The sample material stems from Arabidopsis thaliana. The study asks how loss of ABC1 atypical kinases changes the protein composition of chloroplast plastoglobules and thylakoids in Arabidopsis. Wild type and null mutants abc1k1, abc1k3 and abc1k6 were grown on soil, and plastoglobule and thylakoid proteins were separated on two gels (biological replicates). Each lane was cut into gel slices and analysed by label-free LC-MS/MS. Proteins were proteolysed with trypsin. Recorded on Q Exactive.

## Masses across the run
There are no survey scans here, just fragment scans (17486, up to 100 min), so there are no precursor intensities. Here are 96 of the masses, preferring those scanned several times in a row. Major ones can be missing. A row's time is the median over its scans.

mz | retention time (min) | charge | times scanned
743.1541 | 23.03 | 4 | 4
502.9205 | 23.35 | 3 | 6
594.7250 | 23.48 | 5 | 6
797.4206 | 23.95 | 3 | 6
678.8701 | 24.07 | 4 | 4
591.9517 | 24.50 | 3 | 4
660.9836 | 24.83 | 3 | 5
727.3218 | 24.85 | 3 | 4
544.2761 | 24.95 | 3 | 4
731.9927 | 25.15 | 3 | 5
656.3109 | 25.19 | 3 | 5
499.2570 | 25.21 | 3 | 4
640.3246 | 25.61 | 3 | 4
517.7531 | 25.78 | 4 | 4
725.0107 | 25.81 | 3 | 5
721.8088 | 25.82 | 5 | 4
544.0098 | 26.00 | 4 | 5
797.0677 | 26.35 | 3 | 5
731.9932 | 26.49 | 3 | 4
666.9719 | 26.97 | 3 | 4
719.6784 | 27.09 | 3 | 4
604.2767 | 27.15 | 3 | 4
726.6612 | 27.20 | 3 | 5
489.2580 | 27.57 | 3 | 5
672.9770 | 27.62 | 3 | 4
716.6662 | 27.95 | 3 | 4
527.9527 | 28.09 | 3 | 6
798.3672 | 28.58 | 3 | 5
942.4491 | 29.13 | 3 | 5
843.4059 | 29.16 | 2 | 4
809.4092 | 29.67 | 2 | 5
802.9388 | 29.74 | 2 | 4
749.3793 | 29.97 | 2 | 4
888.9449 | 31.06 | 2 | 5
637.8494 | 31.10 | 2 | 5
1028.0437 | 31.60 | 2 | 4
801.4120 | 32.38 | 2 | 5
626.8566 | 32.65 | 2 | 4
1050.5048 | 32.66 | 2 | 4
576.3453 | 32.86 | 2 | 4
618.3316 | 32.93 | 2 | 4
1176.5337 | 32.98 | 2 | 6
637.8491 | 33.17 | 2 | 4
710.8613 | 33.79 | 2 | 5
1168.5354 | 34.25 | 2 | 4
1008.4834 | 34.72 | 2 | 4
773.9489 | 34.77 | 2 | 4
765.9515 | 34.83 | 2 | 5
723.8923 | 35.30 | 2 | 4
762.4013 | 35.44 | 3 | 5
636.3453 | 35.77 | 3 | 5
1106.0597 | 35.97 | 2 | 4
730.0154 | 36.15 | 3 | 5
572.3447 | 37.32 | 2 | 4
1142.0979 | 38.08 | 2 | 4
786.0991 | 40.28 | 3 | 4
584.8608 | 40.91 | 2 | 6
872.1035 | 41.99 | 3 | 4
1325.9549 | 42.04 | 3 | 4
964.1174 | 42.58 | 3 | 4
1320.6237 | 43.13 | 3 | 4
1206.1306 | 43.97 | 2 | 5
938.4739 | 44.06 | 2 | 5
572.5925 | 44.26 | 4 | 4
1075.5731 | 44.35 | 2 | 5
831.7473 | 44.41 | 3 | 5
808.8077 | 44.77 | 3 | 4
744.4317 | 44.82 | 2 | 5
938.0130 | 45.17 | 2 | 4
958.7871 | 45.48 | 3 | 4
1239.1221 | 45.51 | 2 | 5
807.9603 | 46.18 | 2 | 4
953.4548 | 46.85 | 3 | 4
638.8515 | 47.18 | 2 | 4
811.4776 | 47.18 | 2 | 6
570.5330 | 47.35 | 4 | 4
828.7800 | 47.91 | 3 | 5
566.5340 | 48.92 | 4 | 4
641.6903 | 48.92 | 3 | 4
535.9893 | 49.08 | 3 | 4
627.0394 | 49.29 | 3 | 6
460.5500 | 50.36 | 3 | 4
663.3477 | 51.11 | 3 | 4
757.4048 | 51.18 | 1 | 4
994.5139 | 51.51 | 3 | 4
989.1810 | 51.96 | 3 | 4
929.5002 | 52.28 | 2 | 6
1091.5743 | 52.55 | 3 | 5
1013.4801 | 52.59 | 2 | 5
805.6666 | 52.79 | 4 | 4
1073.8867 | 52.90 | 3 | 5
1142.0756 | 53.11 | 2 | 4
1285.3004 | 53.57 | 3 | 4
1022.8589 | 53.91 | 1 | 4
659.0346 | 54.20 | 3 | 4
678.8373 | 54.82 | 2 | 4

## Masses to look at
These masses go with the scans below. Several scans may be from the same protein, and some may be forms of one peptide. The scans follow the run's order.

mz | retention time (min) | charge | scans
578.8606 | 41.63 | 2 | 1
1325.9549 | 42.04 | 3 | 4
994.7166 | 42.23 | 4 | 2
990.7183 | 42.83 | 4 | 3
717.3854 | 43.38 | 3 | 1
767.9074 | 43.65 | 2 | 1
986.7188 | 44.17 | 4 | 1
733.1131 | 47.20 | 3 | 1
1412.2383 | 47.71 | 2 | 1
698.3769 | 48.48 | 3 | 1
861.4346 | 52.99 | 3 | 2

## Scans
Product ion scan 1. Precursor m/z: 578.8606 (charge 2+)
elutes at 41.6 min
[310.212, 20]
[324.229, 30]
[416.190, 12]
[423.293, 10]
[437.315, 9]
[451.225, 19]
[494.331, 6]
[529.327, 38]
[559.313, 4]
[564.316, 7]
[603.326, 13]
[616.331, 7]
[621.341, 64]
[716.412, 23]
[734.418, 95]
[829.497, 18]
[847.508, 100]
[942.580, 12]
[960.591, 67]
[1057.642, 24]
Peak assignments: 451.225 is y4 | 564.316 is y5 +I | 621.341 is y6 +G | 734.418 is y7 +L | 847.508 is y8 +I | 960.591 is y9 +L | 1057.642 is y10 +P | 529.327 is y10²⁺ | 310.212 is b3 +VPL | 423.293 is b4 +I | 324.229 is internal PLI | 437.315 is internal PLIL
Possible peptides:
  VPLILGIW[Trp->Kynurenin]GGK (0.85)

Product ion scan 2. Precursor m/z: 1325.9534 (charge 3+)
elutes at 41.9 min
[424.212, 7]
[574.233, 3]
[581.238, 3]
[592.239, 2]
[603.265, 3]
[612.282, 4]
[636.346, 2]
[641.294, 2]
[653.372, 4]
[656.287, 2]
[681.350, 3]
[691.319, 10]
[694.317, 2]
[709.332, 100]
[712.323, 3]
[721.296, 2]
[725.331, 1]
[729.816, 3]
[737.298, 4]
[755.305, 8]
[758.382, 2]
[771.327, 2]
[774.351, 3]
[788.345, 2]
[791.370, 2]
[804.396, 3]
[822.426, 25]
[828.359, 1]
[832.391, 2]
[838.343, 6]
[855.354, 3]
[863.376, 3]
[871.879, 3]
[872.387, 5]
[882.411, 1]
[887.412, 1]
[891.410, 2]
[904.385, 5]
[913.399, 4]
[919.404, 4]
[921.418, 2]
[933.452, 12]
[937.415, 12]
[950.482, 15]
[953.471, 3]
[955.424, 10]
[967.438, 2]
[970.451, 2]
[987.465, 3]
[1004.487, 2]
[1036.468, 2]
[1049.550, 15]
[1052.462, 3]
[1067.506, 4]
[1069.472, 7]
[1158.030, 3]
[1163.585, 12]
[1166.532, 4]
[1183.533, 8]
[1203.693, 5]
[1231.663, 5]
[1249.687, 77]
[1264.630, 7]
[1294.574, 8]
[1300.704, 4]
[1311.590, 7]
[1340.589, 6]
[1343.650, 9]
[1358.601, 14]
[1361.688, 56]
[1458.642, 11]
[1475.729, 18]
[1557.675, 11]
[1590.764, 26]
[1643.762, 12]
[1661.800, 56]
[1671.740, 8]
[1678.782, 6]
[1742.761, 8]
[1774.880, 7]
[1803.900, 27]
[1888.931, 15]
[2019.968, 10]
Peak assignments: 424.212 is y3 +YNK | 612.282 is y5 +GM | 709.332 is y6 +P | 822.426 is y7 +L | 950.482 is y8 +Q | 1049.550 is y9 +V | 1163.585 is y10 +N | 1264.630 is y11 +T | 1361.688 is y12 +P | 681.350 is y12²⁺ | 1475.729 is y13 +N | 1590.764 is y14 +D | 1661.800 is y15 +A | 1774.880 is y16 +I | 1888.931 is y17 +N | 2019.968 is y18 +M | 592.239 is b6 | 755.305 is b7 +Y | 955.424 is b9 +TV | 1069.472 is b10 +N | 1557.675 is b14 | 1671.740 is b15 +N | 1742.761 is b16 +A | 933.452 is y8-NH3 | 1643.762 is y15-H2O | 574.233 is b6-H2O | 737.298 is b7-H2O | 838.343 is b8-H2O | 937.415 is b9-H2O
Possible peptides:
  M[Oxidation]GGTTQYTVNNQM[Oxidation]VNATLMNIADNPTNVQLPGMYNK (0.99)

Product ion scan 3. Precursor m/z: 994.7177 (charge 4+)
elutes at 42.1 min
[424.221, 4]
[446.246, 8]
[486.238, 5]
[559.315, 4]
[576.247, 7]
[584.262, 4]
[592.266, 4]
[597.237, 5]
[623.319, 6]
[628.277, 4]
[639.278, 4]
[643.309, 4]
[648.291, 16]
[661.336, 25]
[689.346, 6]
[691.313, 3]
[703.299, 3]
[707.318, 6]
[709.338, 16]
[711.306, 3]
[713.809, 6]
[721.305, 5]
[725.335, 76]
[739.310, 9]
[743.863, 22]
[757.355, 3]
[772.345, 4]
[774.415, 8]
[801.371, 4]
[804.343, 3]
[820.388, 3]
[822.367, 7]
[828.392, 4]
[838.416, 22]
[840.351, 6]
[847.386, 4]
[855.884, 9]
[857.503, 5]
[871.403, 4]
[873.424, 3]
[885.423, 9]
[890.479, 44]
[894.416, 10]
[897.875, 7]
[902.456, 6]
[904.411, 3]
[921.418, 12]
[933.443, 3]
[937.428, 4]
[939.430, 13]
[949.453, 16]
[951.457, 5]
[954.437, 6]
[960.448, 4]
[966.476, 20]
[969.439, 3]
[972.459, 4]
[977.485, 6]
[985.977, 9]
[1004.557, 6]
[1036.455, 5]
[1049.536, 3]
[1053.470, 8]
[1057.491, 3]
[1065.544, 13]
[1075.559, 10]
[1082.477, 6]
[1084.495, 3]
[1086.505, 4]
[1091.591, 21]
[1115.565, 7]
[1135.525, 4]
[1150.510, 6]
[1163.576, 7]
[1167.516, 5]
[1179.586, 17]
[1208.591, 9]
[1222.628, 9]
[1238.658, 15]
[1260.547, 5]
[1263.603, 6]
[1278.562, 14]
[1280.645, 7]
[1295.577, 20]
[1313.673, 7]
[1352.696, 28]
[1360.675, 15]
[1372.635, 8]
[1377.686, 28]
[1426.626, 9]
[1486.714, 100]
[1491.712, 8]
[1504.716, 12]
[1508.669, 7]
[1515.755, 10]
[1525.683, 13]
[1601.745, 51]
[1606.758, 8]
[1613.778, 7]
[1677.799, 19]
Peak assignments: 424.221 is y3 +YNK | 628.277 is y5 +GM[Oxidation] | 725.335 is y6 +P | 838.416 is y7 +L | 966.476 is y8 +Q | 1065.544 is y9 +V | 1179.586 is y10 +N | 1280.645 is y11 +T | 1377.686 is y12 +P | 689.346 is y12²⁺ | 1606.758 is y14 +DN | 1677.799 is y15 +A | 933.443 is y33⁴⁺ | 576.247 is b6 | 739.310 is b7 +Y | 840.351 is b8 +T | 939.430 is b9 +V | 1053.470 is b10 +N | 1167.516 is b11 +N | 1295.577 is b12 +Q | 1426.626 is b13 +M | 1525.683 is b14 +V | 661.336 is y6-CH4SO | 774.415 is y7-CH4SO | 949.453 is y8-NH3 | 1263.603 is y11-NH3 | 721.305 is b7-H2O | 921.418 is b9-H2O | 1508.669 is b14-NH3
Possible peptides:
  MGGTTQYTVNNQMVNATLM[Oxidation]NIADNPTNVQLPGM[Oxidation]YNK (0.99)
Probable co-eluting peptide: LGTDSYNFSFAQVLSPSR [z=2] - 1004.557 is y9 | 1091.591 is y10 | 1238.658 is y11 | 1352.696 is y12 | 1515.755 is y13

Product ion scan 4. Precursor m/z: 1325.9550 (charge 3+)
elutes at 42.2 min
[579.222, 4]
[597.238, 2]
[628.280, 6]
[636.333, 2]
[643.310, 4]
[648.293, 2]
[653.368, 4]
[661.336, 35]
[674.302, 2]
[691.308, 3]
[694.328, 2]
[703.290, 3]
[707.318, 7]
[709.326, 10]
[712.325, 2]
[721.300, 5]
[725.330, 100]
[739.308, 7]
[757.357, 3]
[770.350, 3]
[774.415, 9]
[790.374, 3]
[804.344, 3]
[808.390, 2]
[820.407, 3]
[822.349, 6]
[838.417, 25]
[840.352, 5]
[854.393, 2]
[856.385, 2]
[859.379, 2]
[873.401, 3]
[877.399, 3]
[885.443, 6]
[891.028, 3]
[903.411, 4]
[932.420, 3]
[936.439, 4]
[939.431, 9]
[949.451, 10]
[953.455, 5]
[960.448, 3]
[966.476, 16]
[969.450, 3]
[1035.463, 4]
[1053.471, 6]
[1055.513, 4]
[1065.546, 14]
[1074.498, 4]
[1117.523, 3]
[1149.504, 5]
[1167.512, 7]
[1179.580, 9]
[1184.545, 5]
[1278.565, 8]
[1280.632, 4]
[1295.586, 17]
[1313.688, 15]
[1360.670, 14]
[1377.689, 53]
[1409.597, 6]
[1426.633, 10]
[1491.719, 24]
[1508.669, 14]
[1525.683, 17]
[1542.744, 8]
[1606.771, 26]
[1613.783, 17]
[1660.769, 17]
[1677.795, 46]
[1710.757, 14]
Same neutral mass as scan 3, at another charge and at about the same time. Recurring here: scan 3's y7, y8, y9, y10, y11, y12, y14 and y15.
Peak assignments: 628.280 is y5 | 725.330 is y6 +P | 838.417 is y7 +L | 966.476 is y8 +Q | 1065.546 is y9 +V | 1179.580 is y10 +N | 1280.632 is y11 +T | 1377.689 is y12 +P | 1491.719 is y13 +N | 1606.771 is y14 +D | 1677.795 is y15 +A | 739.308 is b7 | 840.352 is b8 +T | 939.431 is b9 +V | 1053.471 is b10 +N | 1167.512 is b11 +N | 1295.586 is b12 +Q | 1426.633 is b13 +M | 1525.683 is b14 +V | 1710.757 is b16 +NA | 661.336 is y6-CH4SO | 774.415 is y7-CH4SO | 949.451 is y8-NH3 | 1313.688 is y12-CH4SO | 1360.670 is y12-NH3 | 1660.769 is y15-NH3 | 1074.498 is y19-NH3²⁺ | 721.300 is b7-H2O | 822.349 is b8-H2O | 1035.463 is b10-H2O | 1149.504 is b11-H2O | 1278.565 is b12-NH3 | 1409.597 is b13-NH3 | 1508.669 is b14-NH3 | 579.222 is internal PGM[Oxidation]YN | 653.368 is internal PTNVQL
Possible peptides:
  MGGTTQYTVNNQMVNATLM[Oxidation]NIADNPTNVQLPGM[Oxidation]YNK (0.98)

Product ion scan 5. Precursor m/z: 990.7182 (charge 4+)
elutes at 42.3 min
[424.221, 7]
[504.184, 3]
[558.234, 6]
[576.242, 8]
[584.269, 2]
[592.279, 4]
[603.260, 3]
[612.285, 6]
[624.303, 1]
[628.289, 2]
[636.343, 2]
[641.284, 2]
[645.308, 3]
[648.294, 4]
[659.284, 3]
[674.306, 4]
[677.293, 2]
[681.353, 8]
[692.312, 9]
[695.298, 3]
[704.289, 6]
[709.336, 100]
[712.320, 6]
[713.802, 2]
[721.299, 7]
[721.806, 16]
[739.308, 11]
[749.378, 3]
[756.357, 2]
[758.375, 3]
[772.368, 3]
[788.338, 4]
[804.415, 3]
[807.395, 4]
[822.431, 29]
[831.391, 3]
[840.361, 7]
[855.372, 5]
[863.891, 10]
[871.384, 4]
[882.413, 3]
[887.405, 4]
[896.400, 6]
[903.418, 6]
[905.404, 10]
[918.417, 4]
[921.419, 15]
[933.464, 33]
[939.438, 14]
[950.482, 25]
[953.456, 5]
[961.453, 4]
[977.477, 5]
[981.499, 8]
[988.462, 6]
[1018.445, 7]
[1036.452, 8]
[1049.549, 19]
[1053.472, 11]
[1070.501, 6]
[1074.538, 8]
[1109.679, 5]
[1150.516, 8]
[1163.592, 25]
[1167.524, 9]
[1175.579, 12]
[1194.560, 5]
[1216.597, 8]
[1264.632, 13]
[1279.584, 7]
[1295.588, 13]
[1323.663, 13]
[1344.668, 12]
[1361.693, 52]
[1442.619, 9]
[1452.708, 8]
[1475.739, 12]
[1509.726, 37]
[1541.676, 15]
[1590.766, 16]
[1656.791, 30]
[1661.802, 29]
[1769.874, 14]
Against scan 2, the neutral mass is about 15.99 Da lighter. Shared peaks include that scan's y9, y10, y11, y12, y12²⁺, y13, y14 and y15. Moved by the same mass: scan 2's b6 to 576.242, b7 to 739.308, b9 to 939.438, b10 to 1053.472, b14 to 1541.676.
Peak assignments: 424.221 is y3 +YNK | 612.285 is y5 +GM | 709.336 is y6 +P | 822.431 is y7 +L | 950.482 is y8 +Q | 1049.549 is y9 +V | 1163.592 is y10 +N | 1264.632 is y11 +T | 1361.693 is y12 +P | 681.353 is y12²⁺ | 1475.739 is y13 +N | 1590.766 is y14 +D | 1661.802 is y15 +A | 831.391 is y15²⁺ | 576.242 is b6 | 739.308 is b7 +Y | 840.361 is b8 +T | 939.438 is b9 +V | 1053.472 is b10 +N | 1167.524 is b11 +N | 1295.588 is b12 +Q | 1442.619 is b13 +M[Oxidation] | 1541.676 is b14 +V | 692.312 is y6-NH3 | 933.464 is y8-NH3 | 624.303 is y11-NH3²⁺ | 1344.668 is y12-NH3 | 558.234 is b6-H2O | 721.299 is b7-H2O | 921.419 is b9-H2O | 1036.452 is b10-NH3
Possible peptides:
  MGGTTQYTVNNQM[Oxidation]VNATLMNIADNPTNVQLPGMYNK (0.95)

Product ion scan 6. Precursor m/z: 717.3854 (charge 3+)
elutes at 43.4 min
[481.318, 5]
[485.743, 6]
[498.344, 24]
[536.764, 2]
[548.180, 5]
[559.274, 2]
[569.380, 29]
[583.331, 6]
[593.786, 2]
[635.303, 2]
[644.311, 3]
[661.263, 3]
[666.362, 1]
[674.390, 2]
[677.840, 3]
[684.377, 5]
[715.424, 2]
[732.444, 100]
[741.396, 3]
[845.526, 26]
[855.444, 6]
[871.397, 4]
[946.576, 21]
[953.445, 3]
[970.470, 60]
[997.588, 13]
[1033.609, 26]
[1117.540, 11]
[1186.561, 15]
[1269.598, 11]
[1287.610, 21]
Peak assignments: 498.344 is y4 | 569.380 is y5 +A | 732.444 is y6 +Y | 845.526 is y7 +L | 946.576 is y8 +T | 1033.609 is y9 +S | 583.331 is b5 | 684.377 is b6 +T | 741.396 is b7 +G | 855.444 is b8 +N | 970.470 is b9 +D | 1117.540 is b10 +F | 481.318 is y4-NH3 | 715.424 is y6-NH3 | 666.362 is b6-H2O | 953.445 is b9-NH3 | 1186.561 is b11-H2O | 1287.610 is b12-H2O
Possible peptides:
  VPIIC[Carbamidomethyl]TGNDFSTLYAPLIR (0.98)

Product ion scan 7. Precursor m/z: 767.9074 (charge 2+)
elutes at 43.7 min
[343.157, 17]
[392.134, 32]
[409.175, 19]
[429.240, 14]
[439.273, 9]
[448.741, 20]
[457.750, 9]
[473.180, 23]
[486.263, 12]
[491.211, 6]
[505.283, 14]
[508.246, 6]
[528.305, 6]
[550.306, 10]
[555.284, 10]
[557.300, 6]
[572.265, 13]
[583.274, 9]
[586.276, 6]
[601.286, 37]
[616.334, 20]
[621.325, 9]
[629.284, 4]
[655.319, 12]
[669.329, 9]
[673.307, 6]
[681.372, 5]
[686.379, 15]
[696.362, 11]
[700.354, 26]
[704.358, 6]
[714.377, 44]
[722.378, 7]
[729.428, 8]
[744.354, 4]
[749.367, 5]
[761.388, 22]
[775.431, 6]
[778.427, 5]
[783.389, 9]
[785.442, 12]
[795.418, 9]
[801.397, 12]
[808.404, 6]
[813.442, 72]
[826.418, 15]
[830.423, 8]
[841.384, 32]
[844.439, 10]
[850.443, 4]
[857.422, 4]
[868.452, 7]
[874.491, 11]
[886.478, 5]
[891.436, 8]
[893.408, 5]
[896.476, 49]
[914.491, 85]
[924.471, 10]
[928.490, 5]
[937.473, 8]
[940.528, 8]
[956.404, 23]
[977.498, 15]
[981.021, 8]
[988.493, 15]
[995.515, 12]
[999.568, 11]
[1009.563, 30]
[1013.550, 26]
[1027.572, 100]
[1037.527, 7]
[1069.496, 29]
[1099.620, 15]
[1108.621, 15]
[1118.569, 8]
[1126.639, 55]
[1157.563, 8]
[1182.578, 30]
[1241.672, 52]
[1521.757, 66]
Peak assignments: 409.175 is y3 +DQF | 508.246 is y4 +V | 621.325 is y5 +L | 722.378 is y6 +T | 486.263 is b4 | 601.286 is b5 +D | 714.377 is b6 +I | 813.442 is b7 +V | 914.491 is b8 +T | 457.750 is b8²⁺ | 1027.572 is b9 +L | 1126.639 is b10 +V | 1241.672 is b11 +D | 491.211 is y4-NH3 | 704.358 is y6-H2O | 583.274 is b5-H2O | 696.362 is b6-H2O | 795.418 is b7-H2O | 896.476 is b8-H2O | 448.741 is b8-H2O²⁺ | 1009.563 is b9-H2O | 505.283 is b9-H2O²⁺ | 1108.621 is b10-H2O | 686.379 is a6 | 785.442 is a7 | 429.240 is internal DIVT
Possible peptides:
  IKDEDIVTLVDQF (0.99)

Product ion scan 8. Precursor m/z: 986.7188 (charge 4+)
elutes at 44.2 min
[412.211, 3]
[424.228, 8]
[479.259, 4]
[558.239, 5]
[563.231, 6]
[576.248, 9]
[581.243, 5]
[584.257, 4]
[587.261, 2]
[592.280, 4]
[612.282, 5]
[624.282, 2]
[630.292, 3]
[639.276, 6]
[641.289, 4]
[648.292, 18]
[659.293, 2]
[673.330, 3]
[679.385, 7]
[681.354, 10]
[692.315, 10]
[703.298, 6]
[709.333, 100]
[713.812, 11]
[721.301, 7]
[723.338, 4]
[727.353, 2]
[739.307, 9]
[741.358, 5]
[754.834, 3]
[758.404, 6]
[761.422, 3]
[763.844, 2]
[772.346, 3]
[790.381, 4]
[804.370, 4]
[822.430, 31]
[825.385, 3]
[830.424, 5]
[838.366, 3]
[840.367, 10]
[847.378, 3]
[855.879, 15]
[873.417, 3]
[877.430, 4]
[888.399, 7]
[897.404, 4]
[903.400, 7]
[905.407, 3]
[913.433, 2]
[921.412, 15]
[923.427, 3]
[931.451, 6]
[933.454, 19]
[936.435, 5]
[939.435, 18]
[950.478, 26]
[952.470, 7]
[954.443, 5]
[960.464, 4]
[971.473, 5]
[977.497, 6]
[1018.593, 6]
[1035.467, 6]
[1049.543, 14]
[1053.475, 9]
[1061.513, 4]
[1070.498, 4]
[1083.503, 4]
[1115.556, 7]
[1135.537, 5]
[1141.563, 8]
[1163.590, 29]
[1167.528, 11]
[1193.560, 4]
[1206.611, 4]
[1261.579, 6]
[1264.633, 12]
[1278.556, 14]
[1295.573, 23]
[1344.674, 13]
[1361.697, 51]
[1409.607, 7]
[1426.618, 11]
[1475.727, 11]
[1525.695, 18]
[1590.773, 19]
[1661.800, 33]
Compared with scan 5, the neutral mass is about 16.00 Da lighter. Shared peaks include scan 5's y9, y10, y11, y12, y12²⁺, y13, y14 and y15. Moved by the same mass: that scan's b13 to 1426.618, b14 to 1525.695.
Peak assignments: 424.228 is y3 +YNK | 612.282 is y5 +GM | 709.333 is y6 +P | 822.430 is y7 +L | 950.478 is y8 +Q | 1049.543 is y9 +V | 1163.590 is y10 +N | 1264.633 is y11 +T | 1361.697 is y12 +P | 681.354 is y12²⁺ | 1475.727 is y13 +N | 1590.773 is y14 +D | 1661.800 is y15 +A | 576.248 is b6 | 739.307 is b7 +Y | 840.367 is b8 +T | 939.435 is b9 +V | 1053.475 is b10 +N | 1167.528 is b11 +N | 1295.573 is b12 +Q | 1426.618 is b13 +M | 1525.695 is b14 +V | 692.315 is y6-NH3 | 933.454 is y8-NH3 | 1344.674 is y12-NH3 | 936.435 is y17-NH3²⁺ | 558.239 is b6-H2O | 721.301 is b7-H2O | 921.412 is b9-H2O | 1035.467 is b10-H2O | 1278.556 is b12-NH3 | 1409.607 is b13-NH3 | 563.231 is internal PGMYN
Possible peptides:
  MGGTTQYTVNNQMVNATLMNIADNPTNVQLPGMYNK (0.99)

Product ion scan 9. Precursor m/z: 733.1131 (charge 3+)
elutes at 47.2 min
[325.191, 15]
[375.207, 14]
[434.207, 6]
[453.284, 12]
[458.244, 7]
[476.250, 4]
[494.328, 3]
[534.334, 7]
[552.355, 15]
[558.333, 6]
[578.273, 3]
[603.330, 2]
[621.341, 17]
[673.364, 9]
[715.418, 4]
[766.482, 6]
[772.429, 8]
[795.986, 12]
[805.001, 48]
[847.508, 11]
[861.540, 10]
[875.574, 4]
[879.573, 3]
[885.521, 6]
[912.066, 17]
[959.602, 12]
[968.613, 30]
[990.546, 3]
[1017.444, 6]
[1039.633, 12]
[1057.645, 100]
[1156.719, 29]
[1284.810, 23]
Peak assignments: 621.341 is y6 | 847.508 is y8 +IL | 1057.645 is y10 +PL | 1156.719 is y11 +V | 1284.810 is y12 +K | 805.001 is y15²⁺ +PNI | 861.540 is y16²⁺ +L | 912.066 is y17²⁺ +T | 968.613 is y18²⁺ +L | 375.207 is b3 +NFL | 476.250 is b4 +T | 434.207 is y4-NH3 | 959.602 is y18-H2O²⁺ | 458.244 is b4-H2O | 325.191 is internal LPN | 453.284 is internal PNIK | 552.355 is internal PNIKV
Possible peptides:
  NFLTLPNIKVPLILGIW[Trp->Kynurenin]GGK (0.40)

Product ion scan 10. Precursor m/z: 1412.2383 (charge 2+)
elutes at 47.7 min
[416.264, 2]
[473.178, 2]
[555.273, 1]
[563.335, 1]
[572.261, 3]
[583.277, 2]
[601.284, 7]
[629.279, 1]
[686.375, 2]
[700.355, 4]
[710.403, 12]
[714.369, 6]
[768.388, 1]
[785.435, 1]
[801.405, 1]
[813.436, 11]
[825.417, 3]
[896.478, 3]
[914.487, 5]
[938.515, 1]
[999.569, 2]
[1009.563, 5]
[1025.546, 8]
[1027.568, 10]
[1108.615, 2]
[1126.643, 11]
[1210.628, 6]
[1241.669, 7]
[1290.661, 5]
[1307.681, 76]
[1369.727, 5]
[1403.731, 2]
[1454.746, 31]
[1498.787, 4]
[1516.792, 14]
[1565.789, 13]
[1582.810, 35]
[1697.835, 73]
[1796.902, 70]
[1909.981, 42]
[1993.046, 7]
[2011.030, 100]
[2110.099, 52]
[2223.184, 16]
Compared with scan 7, the neutral mass is about 1288.66 Da heavier. Shared peaks include that scan's b5, b6, b7, b8, b9, b10 and b11. Shifted by that mass: scan 7's y3 to 1697.835 (y15 here), y4 to 1796.902 (y16 here), y5 to 1909.981 (y17 here), y6 to 2011.030 (y18 here).
Peak assignments: 416.264 is y4 | 563.335 is y5 +F | 710.403 is y6 +F | 938.515 is y8 +ID | 1025.546 is y9 +S | 1210.628 is y11 +GQ | 1307.681 is y12 +P | 1454.746 is y13 +F | 1582.810 is y14 +Q | 1697.835 is y15 +D | 1796.902 is y16 +V | 1909.981 is y17 +L | 2011.030 is y18 +T | 2110.099 is y19 +V | 2223.184 is y20 +I | 601.284 is b5 | 714.369 is b6 +I | 813.436 is b7 +V | 914.487 is b8 +T | 1027.568 is b9 +L | 1126.643 is b10 +V | 1241.669 is b11 +D | 1369.727 is b12 +Q | 1516.792 is b13 +F | 1290.661 is y12-NH3 | 1565.789 is y14-NH3 | 1993.046 is y18-H2O | 583.277 is b5-H2O | 896.478 is b8-H2O | 1009.563 is b9-H2O | 1498.787 is b13-H2O | 686.375 is a6 | 1403.731 is parent-NH3²⁺
Possible peptides:
  IKDEDIVTLVDQFPGQSIDFFGALR (0.99)

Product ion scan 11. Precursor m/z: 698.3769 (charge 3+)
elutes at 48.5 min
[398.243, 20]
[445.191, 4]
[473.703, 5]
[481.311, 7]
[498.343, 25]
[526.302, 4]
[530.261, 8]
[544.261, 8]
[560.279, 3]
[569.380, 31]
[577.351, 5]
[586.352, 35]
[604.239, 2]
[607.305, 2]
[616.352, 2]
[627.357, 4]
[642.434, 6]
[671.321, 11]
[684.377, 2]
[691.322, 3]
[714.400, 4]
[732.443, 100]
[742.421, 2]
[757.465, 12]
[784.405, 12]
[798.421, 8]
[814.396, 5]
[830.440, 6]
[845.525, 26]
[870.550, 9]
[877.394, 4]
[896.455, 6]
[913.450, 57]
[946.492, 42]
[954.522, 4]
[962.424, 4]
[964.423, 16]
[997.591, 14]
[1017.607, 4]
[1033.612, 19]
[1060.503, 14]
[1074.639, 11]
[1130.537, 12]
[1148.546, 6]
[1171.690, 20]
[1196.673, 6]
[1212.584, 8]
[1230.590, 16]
Against scan 6, the neutral mass is about 57.03 Da lighter. Shared peaks include scan 6's y4, y5, y6, y7 and y9. Moved by the same mass: scan 6's b5 to 526.302, b6 to 627.357, b7 to 684.377, b8 to 798.421, b9 to 913.450.
Peak assignments: 498.343 is y4 | 569.380 is y5 +A | 732.443 is y6 +Y | 845.525 is y7 +L | 1033.612 is y9 +ST | 784.405 is y14²⁺ | 526.302 is b5 | 627.357 is b6 +T | 684.377 is b7 +G | 798.421 is b8 +N | 913.450 is b9 +D | 1060.503 is b10 +F | 481.311 is y4-NH3 | 1130.537 is b11-NH3 | 1230.590 is b12-H2O
Possible peptides:
  VPIICTGNDFSTLYAPLIR (0.99)

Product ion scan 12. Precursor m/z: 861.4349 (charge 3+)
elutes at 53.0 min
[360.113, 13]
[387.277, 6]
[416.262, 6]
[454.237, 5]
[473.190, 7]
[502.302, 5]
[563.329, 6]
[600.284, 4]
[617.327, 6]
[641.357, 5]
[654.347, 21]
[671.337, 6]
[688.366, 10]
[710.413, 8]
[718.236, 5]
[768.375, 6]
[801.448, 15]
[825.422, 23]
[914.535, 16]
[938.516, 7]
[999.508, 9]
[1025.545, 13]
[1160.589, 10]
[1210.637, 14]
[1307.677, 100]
Relative to scan 10, the neutral mass is about 241.18 Da lighter. Shared peaks include scan 10's y4, y5, y8, y9, y11 and y12. Moved by the same mass: scan 10's b6 to 473.190 (b4 here).
Peak assignments: 416.262 is y4 | 563.329 is y5 +F | 825.422 is y7 +DF | 938.516 is y8 +I | 1025.545 is y9 +S | 1210.637 is y11 +GQ | 1307.677 is y12 +P | 654.347 is y12²⁺ | 473.190 is b4 | 1160.589 is y21-H2O²⁺ | 768.375 is b7-H2O
Possible peptides:
  DEDIVTLVDQFPGQSIDFFGALR (0.90)
Probable co-eluting peptide: LLDIADEQTPLQDAFLLADDVLR [z=3] - 502.302 is y4 | 617.327 is y5 | 641.357 is b6 | 688.366 is y6 | 801.448 is y7 | 914.535 is y8 | 999.508 is b9

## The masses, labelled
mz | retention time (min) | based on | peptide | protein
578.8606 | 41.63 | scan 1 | VPLILGIW[Trp->Kynurenin]GGK | RCA
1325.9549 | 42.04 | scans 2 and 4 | M[Oxidation]GGTTQYTVNNQM[Oxidation]VNATLMNIADNPTNVQLPGMYNK | RCA
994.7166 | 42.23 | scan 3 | MGGTTQYTVNNQMVNATLM[Oxidation]NIADNPTNVQLPGM[Oxidation]YNK | RCA
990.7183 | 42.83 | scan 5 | MGGTTQYTVNNQM[Oxidation]VNATLMNIADNPTNVQLPGMYNK | RCA
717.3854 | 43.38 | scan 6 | VPIIC[Carbamidomethyl]TGNDFSTLYAPLIR | RCA
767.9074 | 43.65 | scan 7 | IKDEDIVTLVDQF | RCA
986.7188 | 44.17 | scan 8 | MGGTTQYTVNNQMVNATLMNIADNPTNVQLPGMYNK | RCA
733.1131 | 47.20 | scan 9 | NFLTLPNIKVPLILGIW[Trp->Kynurenin]GGK (only a guess) | RCA, if the peptide is right
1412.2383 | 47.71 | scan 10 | IKDEDIVTLVDQFPGQSIDFFGALR | RCA
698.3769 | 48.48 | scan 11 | VPIICTGNDFSTLYAPLIR | RCA
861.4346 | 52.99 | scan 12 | DEDIVTLVDQFPGQSIDFFGALR | RCA

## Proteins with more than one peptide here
- Scans 1, 2, 3, 4, 5, 6, 7, 8, 10, 11 and 12: 6 peptides of Ribulose bisphosphate carboxylase/oxygenase activase, chloroplastic (RCA, P10896). These scans cover residues 157-167, 237-272, 278-296 and 325-349 of its 474 residues. Scan 9 may belong here too.